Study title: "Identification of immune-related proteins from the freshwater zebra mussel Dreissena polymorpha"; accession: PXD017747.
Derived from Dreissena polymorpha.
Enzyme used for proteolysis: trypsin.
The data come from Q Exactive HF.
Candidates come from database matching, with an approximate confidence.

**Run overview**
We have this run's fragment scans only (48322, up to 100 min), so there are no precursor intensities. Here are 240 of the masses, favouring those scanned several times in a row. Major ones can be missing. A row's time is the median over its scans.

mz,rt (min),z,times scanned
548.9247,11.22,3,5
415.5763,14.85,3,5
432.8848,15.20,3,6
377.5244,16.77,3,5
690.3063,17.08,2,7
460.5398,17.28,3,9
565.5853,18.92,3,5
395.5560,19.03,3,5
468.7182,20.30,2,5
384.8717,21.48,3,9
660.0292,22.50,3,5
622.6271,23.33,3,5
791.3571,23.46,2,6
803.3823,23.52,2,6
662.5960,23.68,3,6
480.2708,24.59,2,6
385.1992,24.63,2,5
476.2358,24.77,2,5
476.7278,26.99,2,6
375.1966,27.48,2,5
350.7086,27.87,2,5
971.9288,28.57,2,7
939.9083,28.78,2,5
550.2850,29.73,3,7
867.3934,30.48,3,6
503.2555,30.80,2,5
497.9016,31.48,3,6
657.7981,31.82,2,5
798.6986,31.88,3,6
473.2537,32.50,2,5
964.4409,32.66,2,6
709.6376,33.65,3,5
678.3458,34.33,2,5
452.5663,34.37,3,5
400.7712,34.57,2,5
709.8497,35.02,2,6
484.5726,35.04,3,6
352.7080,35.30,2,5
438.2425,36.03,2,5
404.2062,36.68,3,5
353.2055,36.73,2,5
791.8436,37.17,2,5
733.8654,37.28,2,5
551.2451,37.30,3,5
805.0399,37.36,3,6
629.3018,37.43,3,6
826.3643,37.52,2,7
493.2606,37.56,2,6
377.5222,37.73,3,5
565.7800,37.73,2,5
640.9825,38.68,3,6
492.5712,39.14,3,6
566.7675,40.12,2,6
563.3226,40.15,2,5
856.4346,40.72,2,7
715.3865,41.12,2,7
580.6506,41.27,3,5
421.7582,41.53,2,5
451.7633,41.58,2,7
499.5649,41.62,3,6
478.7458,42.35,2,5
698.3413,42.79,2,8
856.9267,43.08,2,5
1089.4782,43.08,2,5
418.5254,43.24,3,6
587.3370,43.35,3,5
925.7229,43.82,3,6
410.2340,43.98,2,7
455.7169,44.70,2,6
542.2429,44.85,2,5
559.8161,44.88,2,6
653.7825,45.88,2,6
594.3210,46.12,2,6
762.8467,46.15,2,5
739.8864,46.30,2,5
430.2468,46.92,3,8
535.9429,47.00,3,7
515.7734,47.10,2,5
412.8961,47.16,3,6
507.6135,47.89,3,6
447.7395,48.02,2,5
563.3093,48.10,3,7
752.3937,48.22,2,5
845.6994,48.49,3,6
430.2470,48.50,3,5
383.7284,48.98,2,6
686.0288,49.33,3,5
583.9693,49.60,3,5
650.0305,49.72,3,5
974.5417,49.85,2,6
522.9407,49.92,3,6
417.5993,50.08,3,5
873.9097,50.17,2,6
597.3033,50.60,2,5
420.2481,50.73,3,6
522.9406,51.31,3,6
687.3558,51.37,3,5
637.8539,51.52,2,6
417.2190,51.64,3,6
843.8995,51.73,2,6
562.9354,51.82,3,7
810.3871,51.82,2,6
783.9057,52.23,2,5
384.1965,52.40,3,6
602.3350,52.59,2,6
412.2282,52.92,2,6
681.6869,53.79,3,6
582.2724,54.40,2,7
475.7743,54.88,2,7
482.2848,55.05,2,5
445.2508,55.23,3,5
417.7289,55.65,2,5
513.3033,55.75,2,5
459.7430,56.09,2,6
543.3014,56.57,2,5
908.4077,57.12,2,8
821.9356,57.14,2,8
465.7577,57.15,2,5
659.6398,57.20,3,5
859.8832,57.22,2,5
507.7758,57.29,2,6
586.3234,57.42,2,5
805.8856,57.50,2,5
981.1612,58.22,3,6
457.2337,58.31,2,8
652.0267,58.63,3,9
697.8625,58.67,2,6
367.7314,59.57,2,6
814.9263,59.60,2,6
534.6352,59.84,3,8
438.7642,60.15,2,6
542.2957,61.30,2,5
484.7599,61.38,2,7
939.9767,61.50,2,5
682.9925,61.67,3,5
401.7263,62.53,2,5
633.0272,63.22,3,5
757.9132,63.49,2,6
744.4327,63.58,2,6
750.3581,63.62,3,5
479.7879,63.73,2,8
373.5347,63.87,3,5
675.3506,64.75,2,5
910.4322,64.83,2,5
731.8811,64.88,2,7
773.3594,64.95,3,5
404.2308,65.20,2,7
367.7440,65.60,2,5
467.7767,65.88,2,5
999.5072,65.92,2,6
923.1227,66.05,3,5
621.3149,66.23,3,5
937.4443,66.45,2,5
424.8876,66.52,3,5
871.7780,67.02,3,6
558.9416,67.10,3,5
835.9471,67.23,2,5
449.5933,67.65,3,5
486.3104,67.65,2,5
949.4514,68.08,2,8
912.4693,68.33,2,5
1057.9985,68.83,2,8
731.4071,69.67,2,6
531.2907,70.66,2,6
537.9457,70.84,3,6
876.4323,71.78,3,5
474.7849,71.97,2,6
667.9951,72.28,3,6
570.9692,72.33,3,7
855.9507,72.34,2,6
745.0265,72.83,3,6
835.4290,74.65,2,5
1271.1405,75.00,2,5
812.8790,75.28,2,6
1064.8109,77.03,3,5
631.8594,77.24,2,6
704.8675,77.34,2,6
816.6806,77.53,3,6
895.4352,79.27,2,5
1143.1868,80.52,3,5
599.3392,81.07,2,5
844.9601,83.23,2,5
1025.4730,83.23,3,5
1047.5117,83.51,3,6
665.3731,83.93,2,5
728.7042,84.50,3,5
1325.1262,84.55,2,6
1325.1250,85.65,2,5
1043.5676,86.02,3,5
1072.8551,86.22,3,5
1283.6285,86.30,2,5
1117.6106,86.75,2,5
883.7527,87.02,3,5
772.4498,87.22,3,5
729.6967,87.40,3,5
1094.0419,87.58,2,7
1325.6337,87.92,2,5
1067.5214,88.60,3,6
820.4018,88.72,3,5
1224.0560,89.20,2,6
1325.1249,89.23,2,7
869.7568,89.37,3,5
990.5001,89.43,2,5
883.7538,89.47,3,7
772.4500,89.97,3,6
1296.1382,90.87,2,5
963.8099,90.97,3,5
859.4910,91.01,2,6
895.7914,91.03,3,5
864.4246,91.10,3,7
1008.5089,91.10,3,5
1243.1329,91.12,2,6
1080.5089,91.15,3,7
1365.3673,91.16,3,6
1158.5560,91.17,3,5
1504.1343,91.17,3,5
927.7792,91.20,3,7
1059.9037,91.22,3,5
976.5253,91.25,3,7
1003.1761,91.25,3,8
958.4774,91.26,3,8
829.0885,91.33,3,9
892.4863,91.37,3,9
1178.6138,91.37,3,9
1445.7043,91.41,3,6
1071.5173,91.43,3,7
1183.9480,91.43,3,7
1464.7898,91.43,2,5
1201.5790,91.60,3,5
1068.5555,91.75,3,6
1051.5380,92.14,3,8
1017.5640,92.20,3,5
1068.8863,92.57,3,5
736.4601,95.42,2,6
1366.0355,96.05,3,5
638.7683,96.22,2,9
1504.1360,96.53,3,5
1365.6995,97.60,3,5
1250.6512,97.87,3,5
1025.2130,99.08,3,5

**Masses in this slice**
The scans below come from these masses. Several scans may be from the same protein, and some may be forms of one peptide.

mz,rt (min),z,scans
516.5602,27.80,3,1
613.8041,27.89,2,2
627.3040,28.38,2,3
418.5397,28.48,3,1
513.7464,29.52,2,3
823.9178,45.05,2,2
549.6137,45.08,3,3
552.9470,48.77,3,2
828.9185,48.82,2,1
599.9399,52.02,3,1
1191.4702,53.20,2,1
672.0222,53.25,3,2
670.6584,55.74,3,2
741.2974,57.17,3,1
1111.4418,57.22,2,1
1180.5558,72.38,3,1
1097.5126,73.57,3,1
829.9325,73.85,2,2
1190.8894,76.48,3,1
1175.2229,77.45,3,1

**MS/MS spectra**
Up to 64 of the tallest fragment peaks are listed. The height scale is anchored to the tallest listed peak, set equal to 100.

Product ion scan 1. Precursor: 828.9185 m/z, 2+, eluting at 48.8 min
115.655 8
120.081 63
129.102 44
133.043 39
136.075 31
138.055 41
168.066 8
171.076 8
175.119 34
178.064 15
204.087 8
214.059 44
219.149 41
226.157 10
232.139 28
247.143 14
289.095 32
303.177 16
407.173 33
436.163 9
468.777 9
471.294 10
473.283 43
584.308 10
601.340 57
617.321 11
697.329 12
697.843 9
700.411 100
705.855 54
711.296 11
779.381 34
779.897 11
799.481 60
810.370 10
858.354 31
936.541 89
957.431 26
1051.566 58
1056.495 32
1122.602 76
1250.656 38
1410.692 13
Best hit: VFC[Carbamidomethyl]QADHVVQGIAGR
Estimated confidence: more likely than not, 75%
Runners-up: -
Ion assignments:
120.081: F immonium
133.043: C(cam) immonium
175.119: y1
219.149: a2
232.139: y2
247.143: b2
289.095: C[Carbamidomethyl]Q internal
303.177: y3
407.173: b3
436.163: FC[Carbamidomethyl]Q internal
468.777: y9++
473.283: y5
584.308: y6-NH3
601.340: y6
617.321: y12-NH3++
697.329: y13-NH3++
700.411: y7
705.855: y13++
779.381: y14++
799.481: y8
858.354: b7
936.541: y9
957.431: b8
1051.566: y10
1056.495: b9
1122.602: y11
1250.656: y12
1410.692: y13

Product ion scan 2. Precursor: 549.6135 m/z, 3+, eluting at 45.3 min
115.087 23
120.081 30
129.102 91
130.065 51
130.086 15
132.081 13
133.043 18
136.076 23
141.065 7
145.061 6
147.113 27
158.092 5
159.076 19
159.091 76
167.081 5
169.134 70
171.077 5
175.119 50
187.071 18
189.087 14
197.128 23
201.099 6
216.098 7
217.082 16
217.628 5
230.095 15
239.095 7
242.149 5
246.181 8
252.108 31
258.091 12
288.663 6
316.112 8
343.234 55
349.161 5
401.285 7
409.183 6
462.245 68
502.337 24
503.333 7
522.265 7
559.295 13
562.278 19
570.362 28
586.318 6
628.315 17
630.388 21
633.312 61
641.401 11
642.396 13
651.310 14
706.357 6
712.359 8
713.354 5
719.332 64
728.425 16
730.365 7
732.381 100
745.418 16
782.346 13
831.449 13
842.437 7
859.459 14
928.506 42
Best hit: HNPLPC[Carbamidomethyl]PVVAQC[Carbamidomethyl]VR
Estimated confidence: almost certain, 99%
Runners-up: -
From: Uncharacterized protein (DPMN_153806, A0A9D4FQK8)
Ion assignments:
133.043: C(cam) immonium
158.092: y1-NH3
175.119: y1
252.108: b2
349.161: b3
462.245: b4
559.295: b5
562.278: y4
633.312: y5
719.332: b6
732.381: y6
831.449: y7
928.506: y8

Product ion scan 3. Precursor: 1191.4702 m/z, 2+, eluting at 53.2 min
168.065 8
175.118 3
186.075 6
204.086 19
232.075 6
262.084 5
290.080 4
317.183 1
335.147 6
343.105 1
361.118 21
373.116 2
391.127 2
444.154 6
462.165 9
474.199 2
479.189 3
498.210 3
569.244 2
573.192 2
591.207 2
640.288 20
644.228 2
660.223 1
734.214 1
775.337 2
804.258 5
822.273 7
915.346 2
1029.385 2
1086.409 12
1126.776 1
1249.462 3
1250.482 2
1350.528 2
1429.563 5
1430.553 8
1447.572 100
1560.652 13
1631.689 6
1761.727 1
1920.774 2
Best hit: C[Carbamidomethyl]AETC[Carbamidomethyl]EALPTYGNC[Carbamidomethyl]DAAYC[Carbamidomethyl]R
Estimated confidence: highly likely, 95%
Runners-up: -
From: Uncharacterized protein (DPMN_153806, A0A9D4FQK8)
Ion assignments:
175.118: y1
232.075: b2
262.084: TC[Carbamidomethyl] internal
290.080: C[Carbamidomethyl]E internal
335.147: y2
343.105: b3-H2O
361.118: b3
373.116: ETC[Carbamidomethyl]-H2O internal
391.127: ETC[Carbamidomethyl] internal
444.154: b4-H2O
462.165: b4
474.199: C[Carbamidomethyl]EAL internal
498.210: y3
569.244: y4
640.288: y5
804.258: b7-H2O
822.273: b7
915.346: y7
1029.385: y8
1086.409: y9
1249.462: y10
1350.528: y11
1429.563: y12-H2O
1430.553: y12-NH3
1447.572: y12
1560.652: y13
1631.689: y14
1920.774: y16

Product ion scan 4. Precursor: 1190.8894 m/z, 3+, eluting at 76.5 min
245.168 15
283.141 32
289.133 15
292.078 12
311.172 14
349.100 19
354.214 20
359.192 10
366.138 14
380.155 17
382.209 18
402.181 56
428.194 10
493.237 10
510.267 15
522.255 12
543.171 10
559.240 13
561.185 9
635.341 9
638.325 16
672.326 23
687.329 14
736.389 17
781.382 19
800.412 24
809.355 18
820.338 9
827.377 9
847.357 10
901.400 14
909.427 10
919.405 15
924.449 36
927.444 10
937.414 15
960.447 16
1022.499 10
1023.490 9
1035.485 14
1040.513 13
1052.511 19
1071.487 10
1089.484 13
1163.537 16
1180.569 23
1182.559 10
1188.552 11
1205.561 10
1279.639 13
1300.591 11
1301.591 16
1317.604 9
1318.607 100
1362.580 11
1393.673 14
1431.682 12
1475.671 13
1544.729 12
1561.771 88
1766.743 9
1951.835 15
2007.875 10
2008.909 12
Best hit: no peptide assigned

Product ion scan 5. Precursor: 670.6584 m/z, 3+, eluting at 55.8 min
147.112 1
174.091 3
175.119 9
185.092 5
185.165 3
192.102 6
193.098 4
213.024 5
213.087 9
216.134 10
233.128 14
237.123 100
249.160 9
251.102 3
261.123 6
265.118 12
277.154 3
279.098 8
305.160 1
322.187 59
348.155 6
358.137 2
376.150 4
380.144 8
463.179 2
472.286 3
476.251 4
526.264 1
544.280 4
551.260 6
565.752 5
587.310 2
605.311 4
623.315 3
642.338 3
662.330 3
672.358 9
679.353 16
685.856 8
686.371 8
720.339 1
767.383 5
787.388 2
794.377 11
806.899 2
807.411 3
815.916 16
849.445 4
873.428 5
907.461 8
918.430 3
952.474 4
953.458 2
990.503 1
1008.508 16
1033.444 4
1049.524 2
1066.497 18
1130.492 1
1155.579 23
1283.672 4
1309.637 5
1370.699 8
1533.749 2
Best hit: unknown

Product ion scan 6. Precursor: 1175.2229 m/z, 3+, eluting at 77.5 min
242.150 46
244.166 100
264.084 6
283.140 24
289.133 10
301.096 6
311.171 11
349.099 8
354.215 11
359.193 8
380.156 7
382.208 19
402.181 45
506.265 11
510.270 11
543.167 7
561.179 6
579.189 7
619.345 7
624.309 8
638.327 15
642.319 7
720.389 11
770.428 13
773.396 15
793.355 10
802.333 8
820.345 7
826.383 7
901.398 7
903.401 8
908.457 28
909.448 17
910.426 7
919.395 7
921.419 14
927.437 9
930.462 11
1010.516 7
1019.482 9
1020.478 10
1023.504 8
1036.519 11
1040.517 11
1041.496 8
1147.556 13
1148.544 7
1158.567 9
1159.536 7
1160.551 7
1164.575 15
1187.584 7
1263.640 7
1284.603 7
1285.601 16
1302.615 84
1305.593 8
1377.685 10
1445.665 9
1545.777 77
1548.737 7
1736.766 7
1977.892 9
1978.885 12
Best hit: LQC[Carbamidomethyl]MGTEVEC[Carbamidomethyl]KPIGC[Carbamidomethyl]TIPANVQQGMTLFDPK via the M+1 peak
Estimated confidence: almost certain, 99%
Runners-up: -
From: Uncharacterized protein (DPMN_153806, A0A9D4FQK8)
Ion assignments:
242.150: b2
244.166: y2
283.140: PAN internal
289.133: C[Carbamidomethyl]K internal
349.099: C[Carbamidomethyl]MG internal
359.193: y3
382.208: PANV internal
402.181: b3
506.265: y4
510.270: PANVQ internal
619.345: y5
638.327: PANVQQ internal
720.389: y6
773.396: y14++
793.355: b14-H2O++
901.398: b8-H2O
908.457: y8
919.395: b8
1019.482: y9-NH3
1020.478: y9-NH3 iso1
1036.519: y9
1147.556: y10-NH3
1164.575: y10
1263.640: y11
1377.685: y12
1545.777: y14
1977.892: b17
1978.885: b17 iso1

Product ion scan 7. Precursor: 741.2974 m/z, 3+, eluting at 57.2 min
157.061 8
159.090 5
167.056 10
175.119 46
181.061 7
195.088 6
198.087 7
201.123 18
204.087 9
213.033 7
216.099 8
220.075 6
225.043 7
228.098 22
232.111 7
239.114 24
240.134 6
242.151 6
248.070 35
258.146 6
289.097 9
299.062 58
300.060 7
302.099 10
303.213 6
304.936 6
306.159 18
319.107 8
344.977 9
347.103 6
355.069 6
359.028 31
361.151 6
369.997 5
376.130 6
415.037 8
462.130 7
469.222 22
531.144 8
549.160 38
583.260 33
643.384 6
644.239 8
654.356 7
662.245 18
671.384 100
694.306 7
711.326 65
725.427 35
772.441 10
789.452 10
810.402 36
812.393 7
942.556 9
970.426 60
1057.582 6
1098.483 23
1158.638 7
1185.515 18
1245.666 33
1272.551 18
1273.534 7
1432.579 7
Best hit: SC[Carbamidomethyl]ADDIQC[Carbamidomethyl]SSQC[Carbamidomethyl]VQNYMR
Estimated confidence: almost certain, 99%
Runners-up: -
From: lysozyme (DPMN_180272, A0A9D4EFK7)
Ion assignments:
175.119: y1
198.087: SQ-H2O internal
216.099: SQ internal
220.075: a2
242.151: IQ internal
248.070: b2
289.097: QC[Carbamidomethyl] internal
302.099: ADD internal
306.159: y2
319.107: b3
347.103: C[Carbamidomethyl]AD internal
376.130: QC[Carbamidomethyl]S internal
462.130: C[Carbamidomethyl]ADD internal
469.222: y3
531.144: b5-H2O
549.160: b5
583.260: y4
644.239: b6-H2O
662.245: b6
694.306: y5-NH3
711.326: y5
810.402: y6
970.426: y7
1098.483: y8
1185.515: y9
1272.551: y10
1432.579: y11

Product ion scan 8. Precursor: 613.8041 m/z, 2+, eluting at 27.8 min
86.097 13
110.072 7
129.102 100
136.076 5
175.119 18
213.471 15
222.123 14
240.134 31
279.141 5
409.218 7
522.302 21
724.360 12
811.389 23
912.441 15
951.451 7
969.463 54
Best hit: EKGTSSDISFR
Estimated confidence: almost certain, 99%
Runners-up: -
From: Uncharacterized protein (DPMN_153806, A0A9D4FQK8)
Ion assignments:
86.097: L/I immonium
175.119: y1
240.134: b2-H2O
409.218: y3
522.302: y4
724.360: y6
811.389: y7
912.441: y8
951.451: y9-H2O
969.463: y9

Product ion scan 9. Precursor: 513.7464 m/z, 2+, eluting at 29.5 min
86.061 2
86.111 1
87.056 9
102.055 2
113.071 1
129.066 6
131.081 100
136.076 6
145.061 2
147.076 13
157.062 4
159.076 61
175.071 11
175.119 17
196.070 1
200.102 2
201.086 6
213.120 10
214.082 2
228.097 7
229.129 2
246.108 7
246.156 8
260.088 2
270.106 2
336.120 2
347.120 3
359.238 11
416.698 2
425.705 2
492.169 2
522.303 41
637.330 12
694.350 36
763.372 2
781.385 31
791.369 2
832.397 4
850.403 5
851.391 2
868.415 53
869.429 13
Best hit: GTSSD[Carbamidomethyl]ISFR
Estimated confidence: more likely than not, 70%
Runners-up: -
From: Uncharacterized protein (DPMN_153806, A0A9D4FQK8), if the peptide is right
Ion assignments:
131.081: a2
147.076: SS-CO internal
157.062: SS-H2O internal
159.076: b2
175.071: SS internal
175.119: y1
228.097: b3-H2O
246.108: b3
260.088: SD[Carbamidomethyl] internal
347.120: SSD[Carbamidomethyl] internal
425.705: y7-H2O++
522.303: y4
694.350: y5
763.372: y6-H2O
781.385: y6
850.403: y7-H2O
851.391: y7-NH3
868.415: y7

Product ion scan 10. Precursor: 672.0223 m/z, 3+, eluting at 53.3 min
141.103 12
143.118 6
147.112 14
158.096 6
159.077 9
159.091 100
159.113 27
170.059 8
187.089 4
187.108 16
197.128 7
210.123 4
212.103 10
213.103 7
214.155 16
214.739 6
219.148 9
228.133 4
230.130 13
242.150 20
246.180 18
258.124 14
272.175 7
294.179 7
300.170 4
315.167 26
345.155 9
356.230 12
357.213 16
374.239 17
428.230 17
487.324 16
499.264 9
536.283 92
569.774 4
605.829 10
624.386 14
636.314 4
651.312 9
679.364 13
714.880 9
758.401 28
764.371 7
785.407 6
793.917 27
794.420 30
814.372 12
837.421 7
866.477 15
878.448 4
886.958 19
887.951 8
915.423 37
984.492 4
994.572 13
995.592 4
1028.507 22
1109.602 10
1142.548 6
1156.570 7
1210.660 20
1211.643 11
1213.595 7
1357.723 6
Best hit: AGIWASAFTDKNQHIQVK
Estimated confidence: almost certain, 99%
Runners-up: -
From: Uncharacterized protein (DPMN_153806, A0A9D4FQK8)
Ion assignments:
147.112: y1
159.077: AS internal
159.091: W immonium
214.155: a3
228.133: QV internal
230.130: WA-CO internal
242.150: b3
246.180: y2
258.124: WA internal
272.175: IW-CO internal
300.170: IW internal
345.155: WAS internal
356.230: y3-H2O
357.213: y3-NH3
374.239: y3
428.230: b4
487.324: y4
499.264: b5
605.829: y10++
624.386: y5
679.364: y11++
714.880: y12++
758.401: y13++
764.371: b14++
785.407: y14-NH3++
793.917: y14++
794.420: y14++ iso1
866.477: y7
878.448: y15-NH3++
886.958: y15++
994.572: y8
1109.602: y9
1210.660: y10
1357.723: y11

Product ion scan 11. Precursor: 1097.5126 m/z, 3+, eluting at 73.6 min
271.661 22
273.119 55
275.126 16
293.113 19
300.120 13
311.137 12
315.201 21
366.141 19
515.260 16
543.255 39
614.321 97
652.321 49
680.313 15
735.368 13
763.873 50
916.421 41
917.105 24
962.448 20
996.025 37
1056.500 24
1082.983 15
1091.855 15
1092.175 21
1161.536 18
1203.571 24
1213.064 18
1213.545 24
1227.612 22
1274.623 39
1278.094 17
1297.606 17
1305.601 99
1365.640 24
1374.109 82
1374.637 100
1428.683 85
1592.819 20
Best hit: YEIHHGQFLTFTC[Carbamidomethyl]EPSDVFYFEPNRR via the M+1 peak
Estimated confidence: highly likely, 90%
Runners-up: -
From: Uncharacterized protein (DPMN_153806, A0A9D4FQK8)
Ion assignments:
271.661: y4++
293.113: b2
300.120: PSD internal
515.260: a4
543.255: b4
614.321: y9++
652.321: a5
680.313: b5
763.873: y12++
1082.983: y17++
1213.064: y19++
1227.612: y9
1305.601: y21++

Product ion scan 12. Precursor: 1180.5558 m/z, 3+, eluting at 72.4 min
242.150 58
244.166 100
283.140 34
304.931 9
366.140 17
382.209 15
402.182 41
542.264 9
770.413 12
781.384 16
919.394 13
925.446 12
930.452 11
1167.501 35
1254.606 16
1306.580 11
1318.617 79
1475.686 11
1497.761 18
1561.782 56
Best hit: LQC[Carbamidomethyl]MGTEVEC[Carbamidomethyl]KPIGC[Carbamidomethyl]TIPANVQQGM[Oxidation]TLFDPK via the M+1 peak
Estimated confidence: about even, 60%
Runners-up: -
From: Uncharacterized protein (DPMN_153806, A0A9D4FQK8), if the peptide is right
Ion assignments:
242.150: b2
244.166: y2
283.140: PAN internal
382.209: PANV internal
402.182: b3
781.384: y14++
919.394: b8
1561.782: y14

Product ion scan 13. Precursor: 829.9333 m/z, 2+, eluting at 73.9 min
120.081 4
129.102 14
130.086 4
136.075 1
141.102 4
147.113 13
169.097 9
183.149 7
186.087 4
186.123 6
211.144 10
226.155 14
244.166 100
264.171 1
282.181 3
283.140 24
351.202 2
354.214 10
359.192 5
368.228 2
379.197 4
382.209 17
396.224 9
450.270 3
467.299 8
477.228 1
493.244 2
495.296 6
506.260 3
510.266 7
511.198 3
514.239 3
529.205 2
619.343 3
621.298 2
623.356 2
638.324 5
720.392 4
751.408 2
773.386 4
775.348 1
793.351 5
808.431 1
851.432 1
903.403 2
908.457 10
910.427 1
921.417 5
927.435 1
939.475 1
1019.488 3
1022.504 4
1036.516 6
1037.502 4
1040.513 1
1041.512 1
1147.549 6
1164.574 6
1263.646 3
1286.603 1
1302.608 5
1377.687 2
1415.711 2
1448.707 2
Best hit: IPANVQQGMTLFDPK
Estimated confidence: almost certain, 99%
Runners-up: -
From: Uncharacterized protein (DPMN_153806, A0A9D4FQK8)
Ion assignments:
120.081: F immonium
129.102: y1-H2O
130.086: y1-NH3
141.102: PA-CO internal
147.113: y1
169.097: PA internal
183.149: a2
186.087: AN internal
211.144: b2
226.155: y2-H2O
244.166: y2
264.171: b3-H2O
282.181: b3
283.140: PAN internal
359.192: y3
368.228: a4
379.197: b4-NH3
382.209: PANV internal
396.224: b4
467.299: a5
495.296: b5
506.260: y4
510.266: PANVQ internal
619.343: y5
623.356: b6
638.324: PANVQQ internal
720.392: y6
751.408: b7
773.386: y14++
808.431: b8
851.432: y7
908.457: y8
939.475: b9
1019.488: y9-NH3
1022.504: b10-H2O
1036.516: y9
1040.513: b10
1041.512: b10 iso1
1147.549: y10-NH3
1164.574: y10
1263.646: y11
1377.687: y12
1415.711: b13
1448.707: y13

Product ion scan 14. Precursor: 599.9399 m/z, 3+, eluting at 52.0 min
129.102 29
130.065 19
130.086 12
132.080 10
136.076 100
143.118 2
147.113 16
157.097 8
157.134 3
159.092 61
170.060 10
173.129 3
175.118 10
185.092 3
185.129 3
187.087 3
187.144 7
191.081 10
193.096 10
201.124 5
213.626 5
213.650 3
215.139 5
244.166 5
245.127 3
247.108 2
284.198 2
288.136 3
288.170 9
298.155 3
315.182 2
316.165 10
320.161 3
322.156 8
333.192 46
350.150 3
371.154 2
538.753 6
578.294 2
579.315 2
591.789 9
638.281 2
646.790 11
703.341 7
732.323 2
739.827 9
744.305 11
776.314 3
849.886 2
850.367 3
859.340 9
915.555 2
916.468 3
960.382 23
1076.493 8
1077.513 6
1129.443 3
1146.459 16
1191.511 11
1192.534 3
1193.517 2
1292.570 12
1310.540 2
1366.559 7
Best hit: VGYWTDC[Carbamidomethyl]GRPGTDWK
Estimated confidence: almost certain, 99%
Runners-up: -
From: lysozyme (DPMN_180272, A0A9D4EFK7)
Ion assignments:
129.102: a2
130.086: y1-NH3
136.076: Y immonium
147.113: y1
157.097: b2
159.092: W immonium
288.136: WT internal
315.182: y2-H2O
316.165: y2-NH3
320.161: b3
322.156: YW-CO internal
333.192: y2
350.150: YW internal
371.154: PGTD internal
538.753: y9++
638.281: y11-NH3++
646.790: y11++
703.341: y6
739.827: y12++
916.468: y8
1076.493: y9
1191.511: y10
1192.534: b10
1292.570: y11

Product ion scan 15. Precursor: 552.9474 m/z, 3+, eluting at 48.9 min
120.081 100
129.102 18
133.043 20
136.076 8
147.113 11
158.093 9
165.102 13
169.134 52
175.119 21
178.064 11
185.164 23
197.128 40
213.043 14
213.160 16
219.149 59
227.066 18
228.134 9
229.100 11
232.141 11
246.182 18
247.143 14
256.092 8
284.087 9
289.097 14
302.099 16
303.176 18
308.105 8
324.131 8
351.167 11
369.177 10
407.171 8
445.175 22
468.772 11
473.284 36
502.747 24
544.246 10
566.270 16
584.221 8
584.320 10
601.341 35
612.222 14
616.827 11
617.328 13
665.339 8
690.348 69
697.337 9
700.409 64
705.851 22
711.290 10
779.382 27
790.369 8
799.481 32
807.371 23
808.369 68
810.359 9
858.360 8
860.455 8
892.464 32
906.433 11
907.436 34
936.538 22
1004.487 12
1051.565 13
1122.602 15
Best hit: VFC[Carbamidomethyl]QADHVVQGIAGR
Estimated confidence: more likely than not, 75%
Runners-up: -
Ion assignments:
120.081: F immonium
133.043: C(cam) immonium
158.093: y1-NH3
175.119: y1
219.149: a2
228.134: VQ internal
232.141: y2
247.143: b2
289.097: C[Carbamidomethyl]Q internal
303.176: y3
308.105: FC[Carbamidomethyl] internal
324.131: ADH internal
407.171: b3
468.772: y9++
473.284: y5
584.320: y6-NH3
601.341: y6
616.827: y12-H2O++
617.328: y12-NH3++
697.337: y13-NH3++
700.409: y7
705.851: y13++
779.382: y14++
799.481: y8
858.360: b7
936.538: y9
1051.565: y10
1122.602: y11

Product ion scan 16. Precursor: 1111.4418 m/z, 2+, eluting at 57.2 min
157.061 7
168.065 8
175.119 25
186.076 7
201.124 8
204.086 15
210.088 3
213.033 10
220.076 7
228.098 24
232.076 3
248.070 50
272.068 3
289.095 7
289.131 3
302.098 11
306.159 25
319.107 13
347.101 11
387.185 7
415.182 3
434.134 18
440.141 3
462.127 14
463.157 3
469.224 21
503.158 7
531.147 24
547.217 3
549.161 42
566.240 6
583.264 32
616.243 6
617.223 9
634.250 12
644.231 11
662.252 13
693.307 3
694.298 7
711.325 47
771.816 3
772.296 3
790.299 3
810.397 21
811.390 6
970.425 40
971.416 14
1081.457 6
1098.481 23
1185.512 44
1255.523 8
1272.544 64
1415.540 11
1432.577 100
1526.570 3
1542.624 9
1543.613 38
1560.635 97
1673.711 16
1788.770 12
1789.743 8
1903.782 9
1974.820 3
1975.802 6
The same neutral mass as scan 7, in a different charge state and at about the same time. Recurring here: that scan's y4, y5, y6, y7, y8, y9, y10 and y11.
Best hit: SC[Carbamidomethyl]ADDIQC[Carbamidomethyl]SSQC[Carbamidomethyl]VQNYMR
Estimated confidence: almost certain, 99%
Runners-up: -
From: lysozyme (DPMN_180272, A0A9D4EFK7)
Ion assignments:
175.119: y1
220.076: a2
232.076: C[Carbamidomethyl]A internal
248.070: b2
289.095: QC[Carbamidomethyl] internal
289.131: y2-NH3
302.098: ADD internal
306.159: y2
319.107: b3
347.101: C[Carbamidomethyl]AD internal
415.182: ADDI internal
434.134: b4
462.127: C[Carbamidomethyl]ADD internal
469.224: y3
531.147: b5-H2O
549.161: b5
566.240: y4-NH3
583.264: y4
634.250: a6
644.231: b6-H2O
662.252: b6
694.298: y5-NH3
711.325: y5
771.816: y12-H2O++
772.296: b7-H2O
790.299: b7
810.397: y6
970.425: y7
1081.457: y8-NH3
1098.481: y8
1185.512: y9
1255.523: y10-NH3
1272.544: y10
1415.540: y11-NH3
1432.577: y11
1542.624: y12-H2O
1543.613: y12-NH3
1560.635: y12
1673.711: y13
1903.782: y15
1974.820: y16

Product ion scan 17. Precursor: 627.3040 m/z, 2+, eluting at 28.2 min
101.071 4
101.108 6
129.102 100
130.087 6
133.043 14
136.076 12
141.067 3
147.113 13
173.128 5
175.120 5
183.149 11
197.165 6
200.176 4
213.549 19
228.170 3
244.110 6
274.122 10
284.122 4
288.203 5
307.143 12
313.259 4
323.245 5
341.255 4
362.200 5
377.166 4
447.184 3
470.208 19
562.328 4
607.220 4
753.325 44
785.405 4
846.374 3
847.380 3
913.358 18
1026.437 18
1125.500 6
Best hit: KVIC[Carbamidomethyl]PADYC[Carbamidomethyl]K
Estimated confidence: highly likely, 85%
Runners-up: KVLC[Carbamidomethyl]PADYC[Carbamidomethyl]K - less likely, 15%
The sequence fits with Ile and with Leu.
From: Uncharacterized protein (DPMN_153806, A0A9D4FQK8)
Ion assignments (top candidate):
101.108: a1
129.102: y1-H2O
130.087: y1-NH3
133.043: C(cam) immonium
136.076: Y immonium
147.113: y1
200.176: a2
228.170: b2
274.122: IC[Carbamidomethyl] internal
284.122: PAD internal
307.143: y2
313.259: a3
323.245: b3-H2O
341.255: b3
377.166: y6++
447.184: PADY internal
470.208: y3
607.220: PADYC[Carbamidomethyl] internal
753.325: y6
913.358: y7
1026.437: y8
1125.500: y9

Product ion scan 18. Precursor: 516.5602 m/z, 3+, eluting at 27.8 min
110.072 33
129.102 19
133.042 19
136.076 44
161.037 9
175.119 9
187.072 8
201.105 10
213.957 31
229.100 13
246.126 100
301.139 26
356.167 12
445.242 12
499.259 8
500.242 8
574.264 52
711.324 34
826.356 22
Best hit: C[Carbamidomethyl]IEGYVDHGGNNGR
Estimated confidence: highly likely, 90%
Runners-up: -
From: Uncharacterized protein (DPMN_153806, A0A9D4FQK8)
Ion assignments:
110.072: H immonium
133.042: a1
136.076: Y immonium
175.119: y1
187.072: EG internal
246.126: a2
356.167: y7++
574.264: y6
711.324: y7
826.356: y8

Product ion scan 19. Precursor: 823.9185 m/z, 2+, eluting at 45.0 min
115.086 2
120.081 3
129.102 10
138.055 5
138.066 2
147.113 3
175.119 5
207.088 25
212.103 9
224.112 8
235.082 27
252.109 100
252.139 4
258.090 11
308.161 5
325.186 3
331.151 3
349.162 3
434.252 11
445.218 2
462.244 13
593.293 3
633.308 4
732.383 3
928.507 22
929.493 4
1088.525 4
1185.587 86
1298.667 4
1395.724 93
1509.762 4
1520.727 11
The same neutral mass as scan 2, in a different charge state and at about the same time. Shared peaks include scan 2's b2, b3, b4, y1, y5, y6 and y8.
Best hit: HNPLPC[Carbamidomethyl]PVVAQC[Carbamidomethyl]VR
Estimated confidence: almost certain, 99%
Runners-up: -
From: Uncharacterized protein (DPMN_153806, A0A9D4FQK8)
Ion assignments:
175.119: y1
212.103: NP internal
224.112: a2
235.082: b2-NH3
252.109: b2
258.090: PC[Carbamidomethyl] internal
325.186: NPL internal
331.151: b3-H2O
349.162: b3
434.252: a4
445.218: b4-NH3
462.244: b4
593.293: y10++
633.308: y5
732.383: y6
928.507: y8
1088.525: y9
1185.587: y10
1298.667: y11
1395.724: y12
1509.762: y13

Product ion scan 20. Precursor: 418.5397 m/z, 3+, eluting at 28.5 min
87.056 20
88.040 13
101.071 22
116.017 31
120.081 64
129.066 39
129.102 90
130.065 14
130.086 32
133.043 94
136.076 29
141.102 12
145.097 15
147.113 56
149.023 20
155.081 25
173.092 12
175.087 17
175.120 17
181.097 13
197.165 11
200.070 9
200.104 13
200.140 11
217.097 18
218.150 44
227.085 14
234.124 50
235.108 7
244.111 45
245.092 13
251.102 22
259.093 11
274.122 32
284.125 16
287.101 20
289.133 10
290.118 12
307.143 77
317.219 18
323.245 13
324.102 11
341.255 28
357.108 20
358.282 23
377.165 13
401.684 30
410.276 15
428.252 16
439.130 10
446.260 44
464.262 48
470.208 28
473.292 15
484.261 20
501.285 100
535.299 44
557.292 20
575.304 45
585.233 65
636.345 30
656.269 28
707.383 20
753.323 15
Same neutral mass as scan 17, in a different charge state and at about the same time. Recurring here: scan 17's b3, y1, y2, y3, y6 and y6++.
Best hit: KVIC[Carbamidomethyl]PADYC[Carbamidomethyl]K
Estimated confidence: highly likely, 85%
Runners-up: KVLC[Carbamidomethyl]PADYC[Carbamidomethyl]K - less likely, 15%
The sequence fits with Ile and with Leu.
From: Uncharacterized protein (DPMN_153806, A0A9D4FQK8)
Ion assignments (top candidate):
88.040: D immonium
129.102: y1-H2O
130.086: y1-NH3
133.043: C(cam) immonium
136.076: Y immonium
147.113: y1
284.125: PAD internal
289.133: y2-H2O
290.118: y2-NH3
307.143: y2
323.245: b3-H2O
341.255: b3
377.165: y6++
439.130: DYC[Carbamidomethyl] internal
470.208: y3
473.292: a4
484.261: b4-NH3
501.285: b4
585.233: y4
656.269: y5
753.323: y6
Probable co-eluting peptide: GAATAFAAR, charge 2, m/z 418.22; its peaks: b2 129.066, y1 175.120, b3 200.104, y4 464.262, y5 535.299, y6 636.345, y7 707.383

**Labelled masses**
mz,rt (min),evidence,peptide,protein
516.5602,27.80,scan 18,C[Carbamidomethyl]IEGYVDHGGNNGR,Uncharacterized protein (A0A9D4FQK8)
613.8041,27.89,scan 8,EKGTSSDISFR,Uncharacterized protein (A0A9D4FQK8)
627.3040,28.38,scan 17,KVIC[Carbamidomethyl]PADYC[Carbamidomethyl]K,Uncharacterized protein (A0A9D4FQK8)
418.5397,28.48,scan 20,KVIC[Carbamidomethyl]PADYC[Carbamidomethyl]K,Uncharacterized protein (A0A9D4FQK8)
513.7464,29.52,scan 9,GTSSD[Carbamidomethyl]ISFR (uncertain),"Uncharacterized protein (A0A9D4FQK8), if the peptide is right"
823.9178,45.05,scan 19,HNPLPC[Carbamidomethyl]PVVAQC[Carbamidomethyl]VR,Uncharacterized protein (A0A9D4FQK8)
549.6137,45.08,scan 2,HNPLPC[Carbamidomethyl]PVVAQC[Carbamidomethyl]VR,Uncharacterized protein (A0A9D4FQK8)
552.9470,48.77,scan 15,VFC[Carbamidomethyl]QADHVVQGIAGR (uncertain),-
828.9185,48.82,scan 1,VFC[Carbamidomethyl]QADHVVQGIAGR (uncertain),-
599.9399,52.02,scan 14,VGYWTDC[Carbamidomethyl]GRPGTDWK,lysozyme (A0A9D4EFK7)
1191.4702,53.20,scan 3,C[Carbamidomethyl]AETC[Carbamidomethyl]EALPTYGNC[Carbamidomethyl]DAAYC[Carbamidomethyl]R,Uncharacterized protein (A0A9D4FQK8)
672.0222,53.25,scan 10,AGIWASAFTDKNQHIQVK,Uncharacterized protein (A0A9D4FQK8)
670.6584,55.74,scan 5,unknown,-
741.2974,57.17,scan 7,SC[Carbamidomethyl]ADDIQC[Carbamidomethyl]SSQC[Carbamidomethyl]VQNYMR,lysozyme (A0A9D4EFK7)
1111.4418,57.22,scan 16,SC[Carbamidomethyl]ADDIQC[Carbamidomethyl]SSQC[Carbamidomethyl]VQNYMR,lysozyme (A0A9D4EFK7)
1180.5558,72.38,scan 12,LQC[Carbamidomethyl]MGTEVEC[Carbamidomethyl]KPIGC[Carbamidomethyl]TIPANVQQGM[Oxidation]TLFDPK via the M+1 peak (uncertain),"Uncharacterized protein (A0A9D4FQK8), if the peptide is right"
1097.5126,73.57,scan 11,YEIHHGQFLTFTC[Carbamidomethyl]EPSDVFYFEPNRR via the M+1 peak,Uncharacterized protein (A0A9D4FQK8)
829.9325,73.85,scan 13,IPANVQQGMTLFDPK,Uncharacterized protein (A0A9D4FQK8)
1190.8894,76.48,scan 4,unknown,-
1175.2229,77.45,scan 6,LQC[Carbamidomethyl]MGTEVEC[Carbamidomethyl]KPIGC[Carbamidomethyl]TIPANVQQGMTLFDPK via the M+1 peak,Uncharacterized protein (A0A9D4FQK8)

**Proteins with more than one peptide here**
- Scans 2, 3, 6, 8, 10, 11, 13, 17, 18, 19 and 20: 9 peptides of Uncharacterized protein (DPMN_153806, A0A9D4FQK8). These scans cover residues 61-91, 102-127, 163-172, 258-271, 273-292, 360-388 and 453-466 of its 486 residues. Scans 9 and 12 may belong here too.
- Scans 7, 14 and 16: 2 peptides of lysozyme (DPMN_180272, A0A9D4EFK7). These scans cover residues 149-181 of its 228 residues.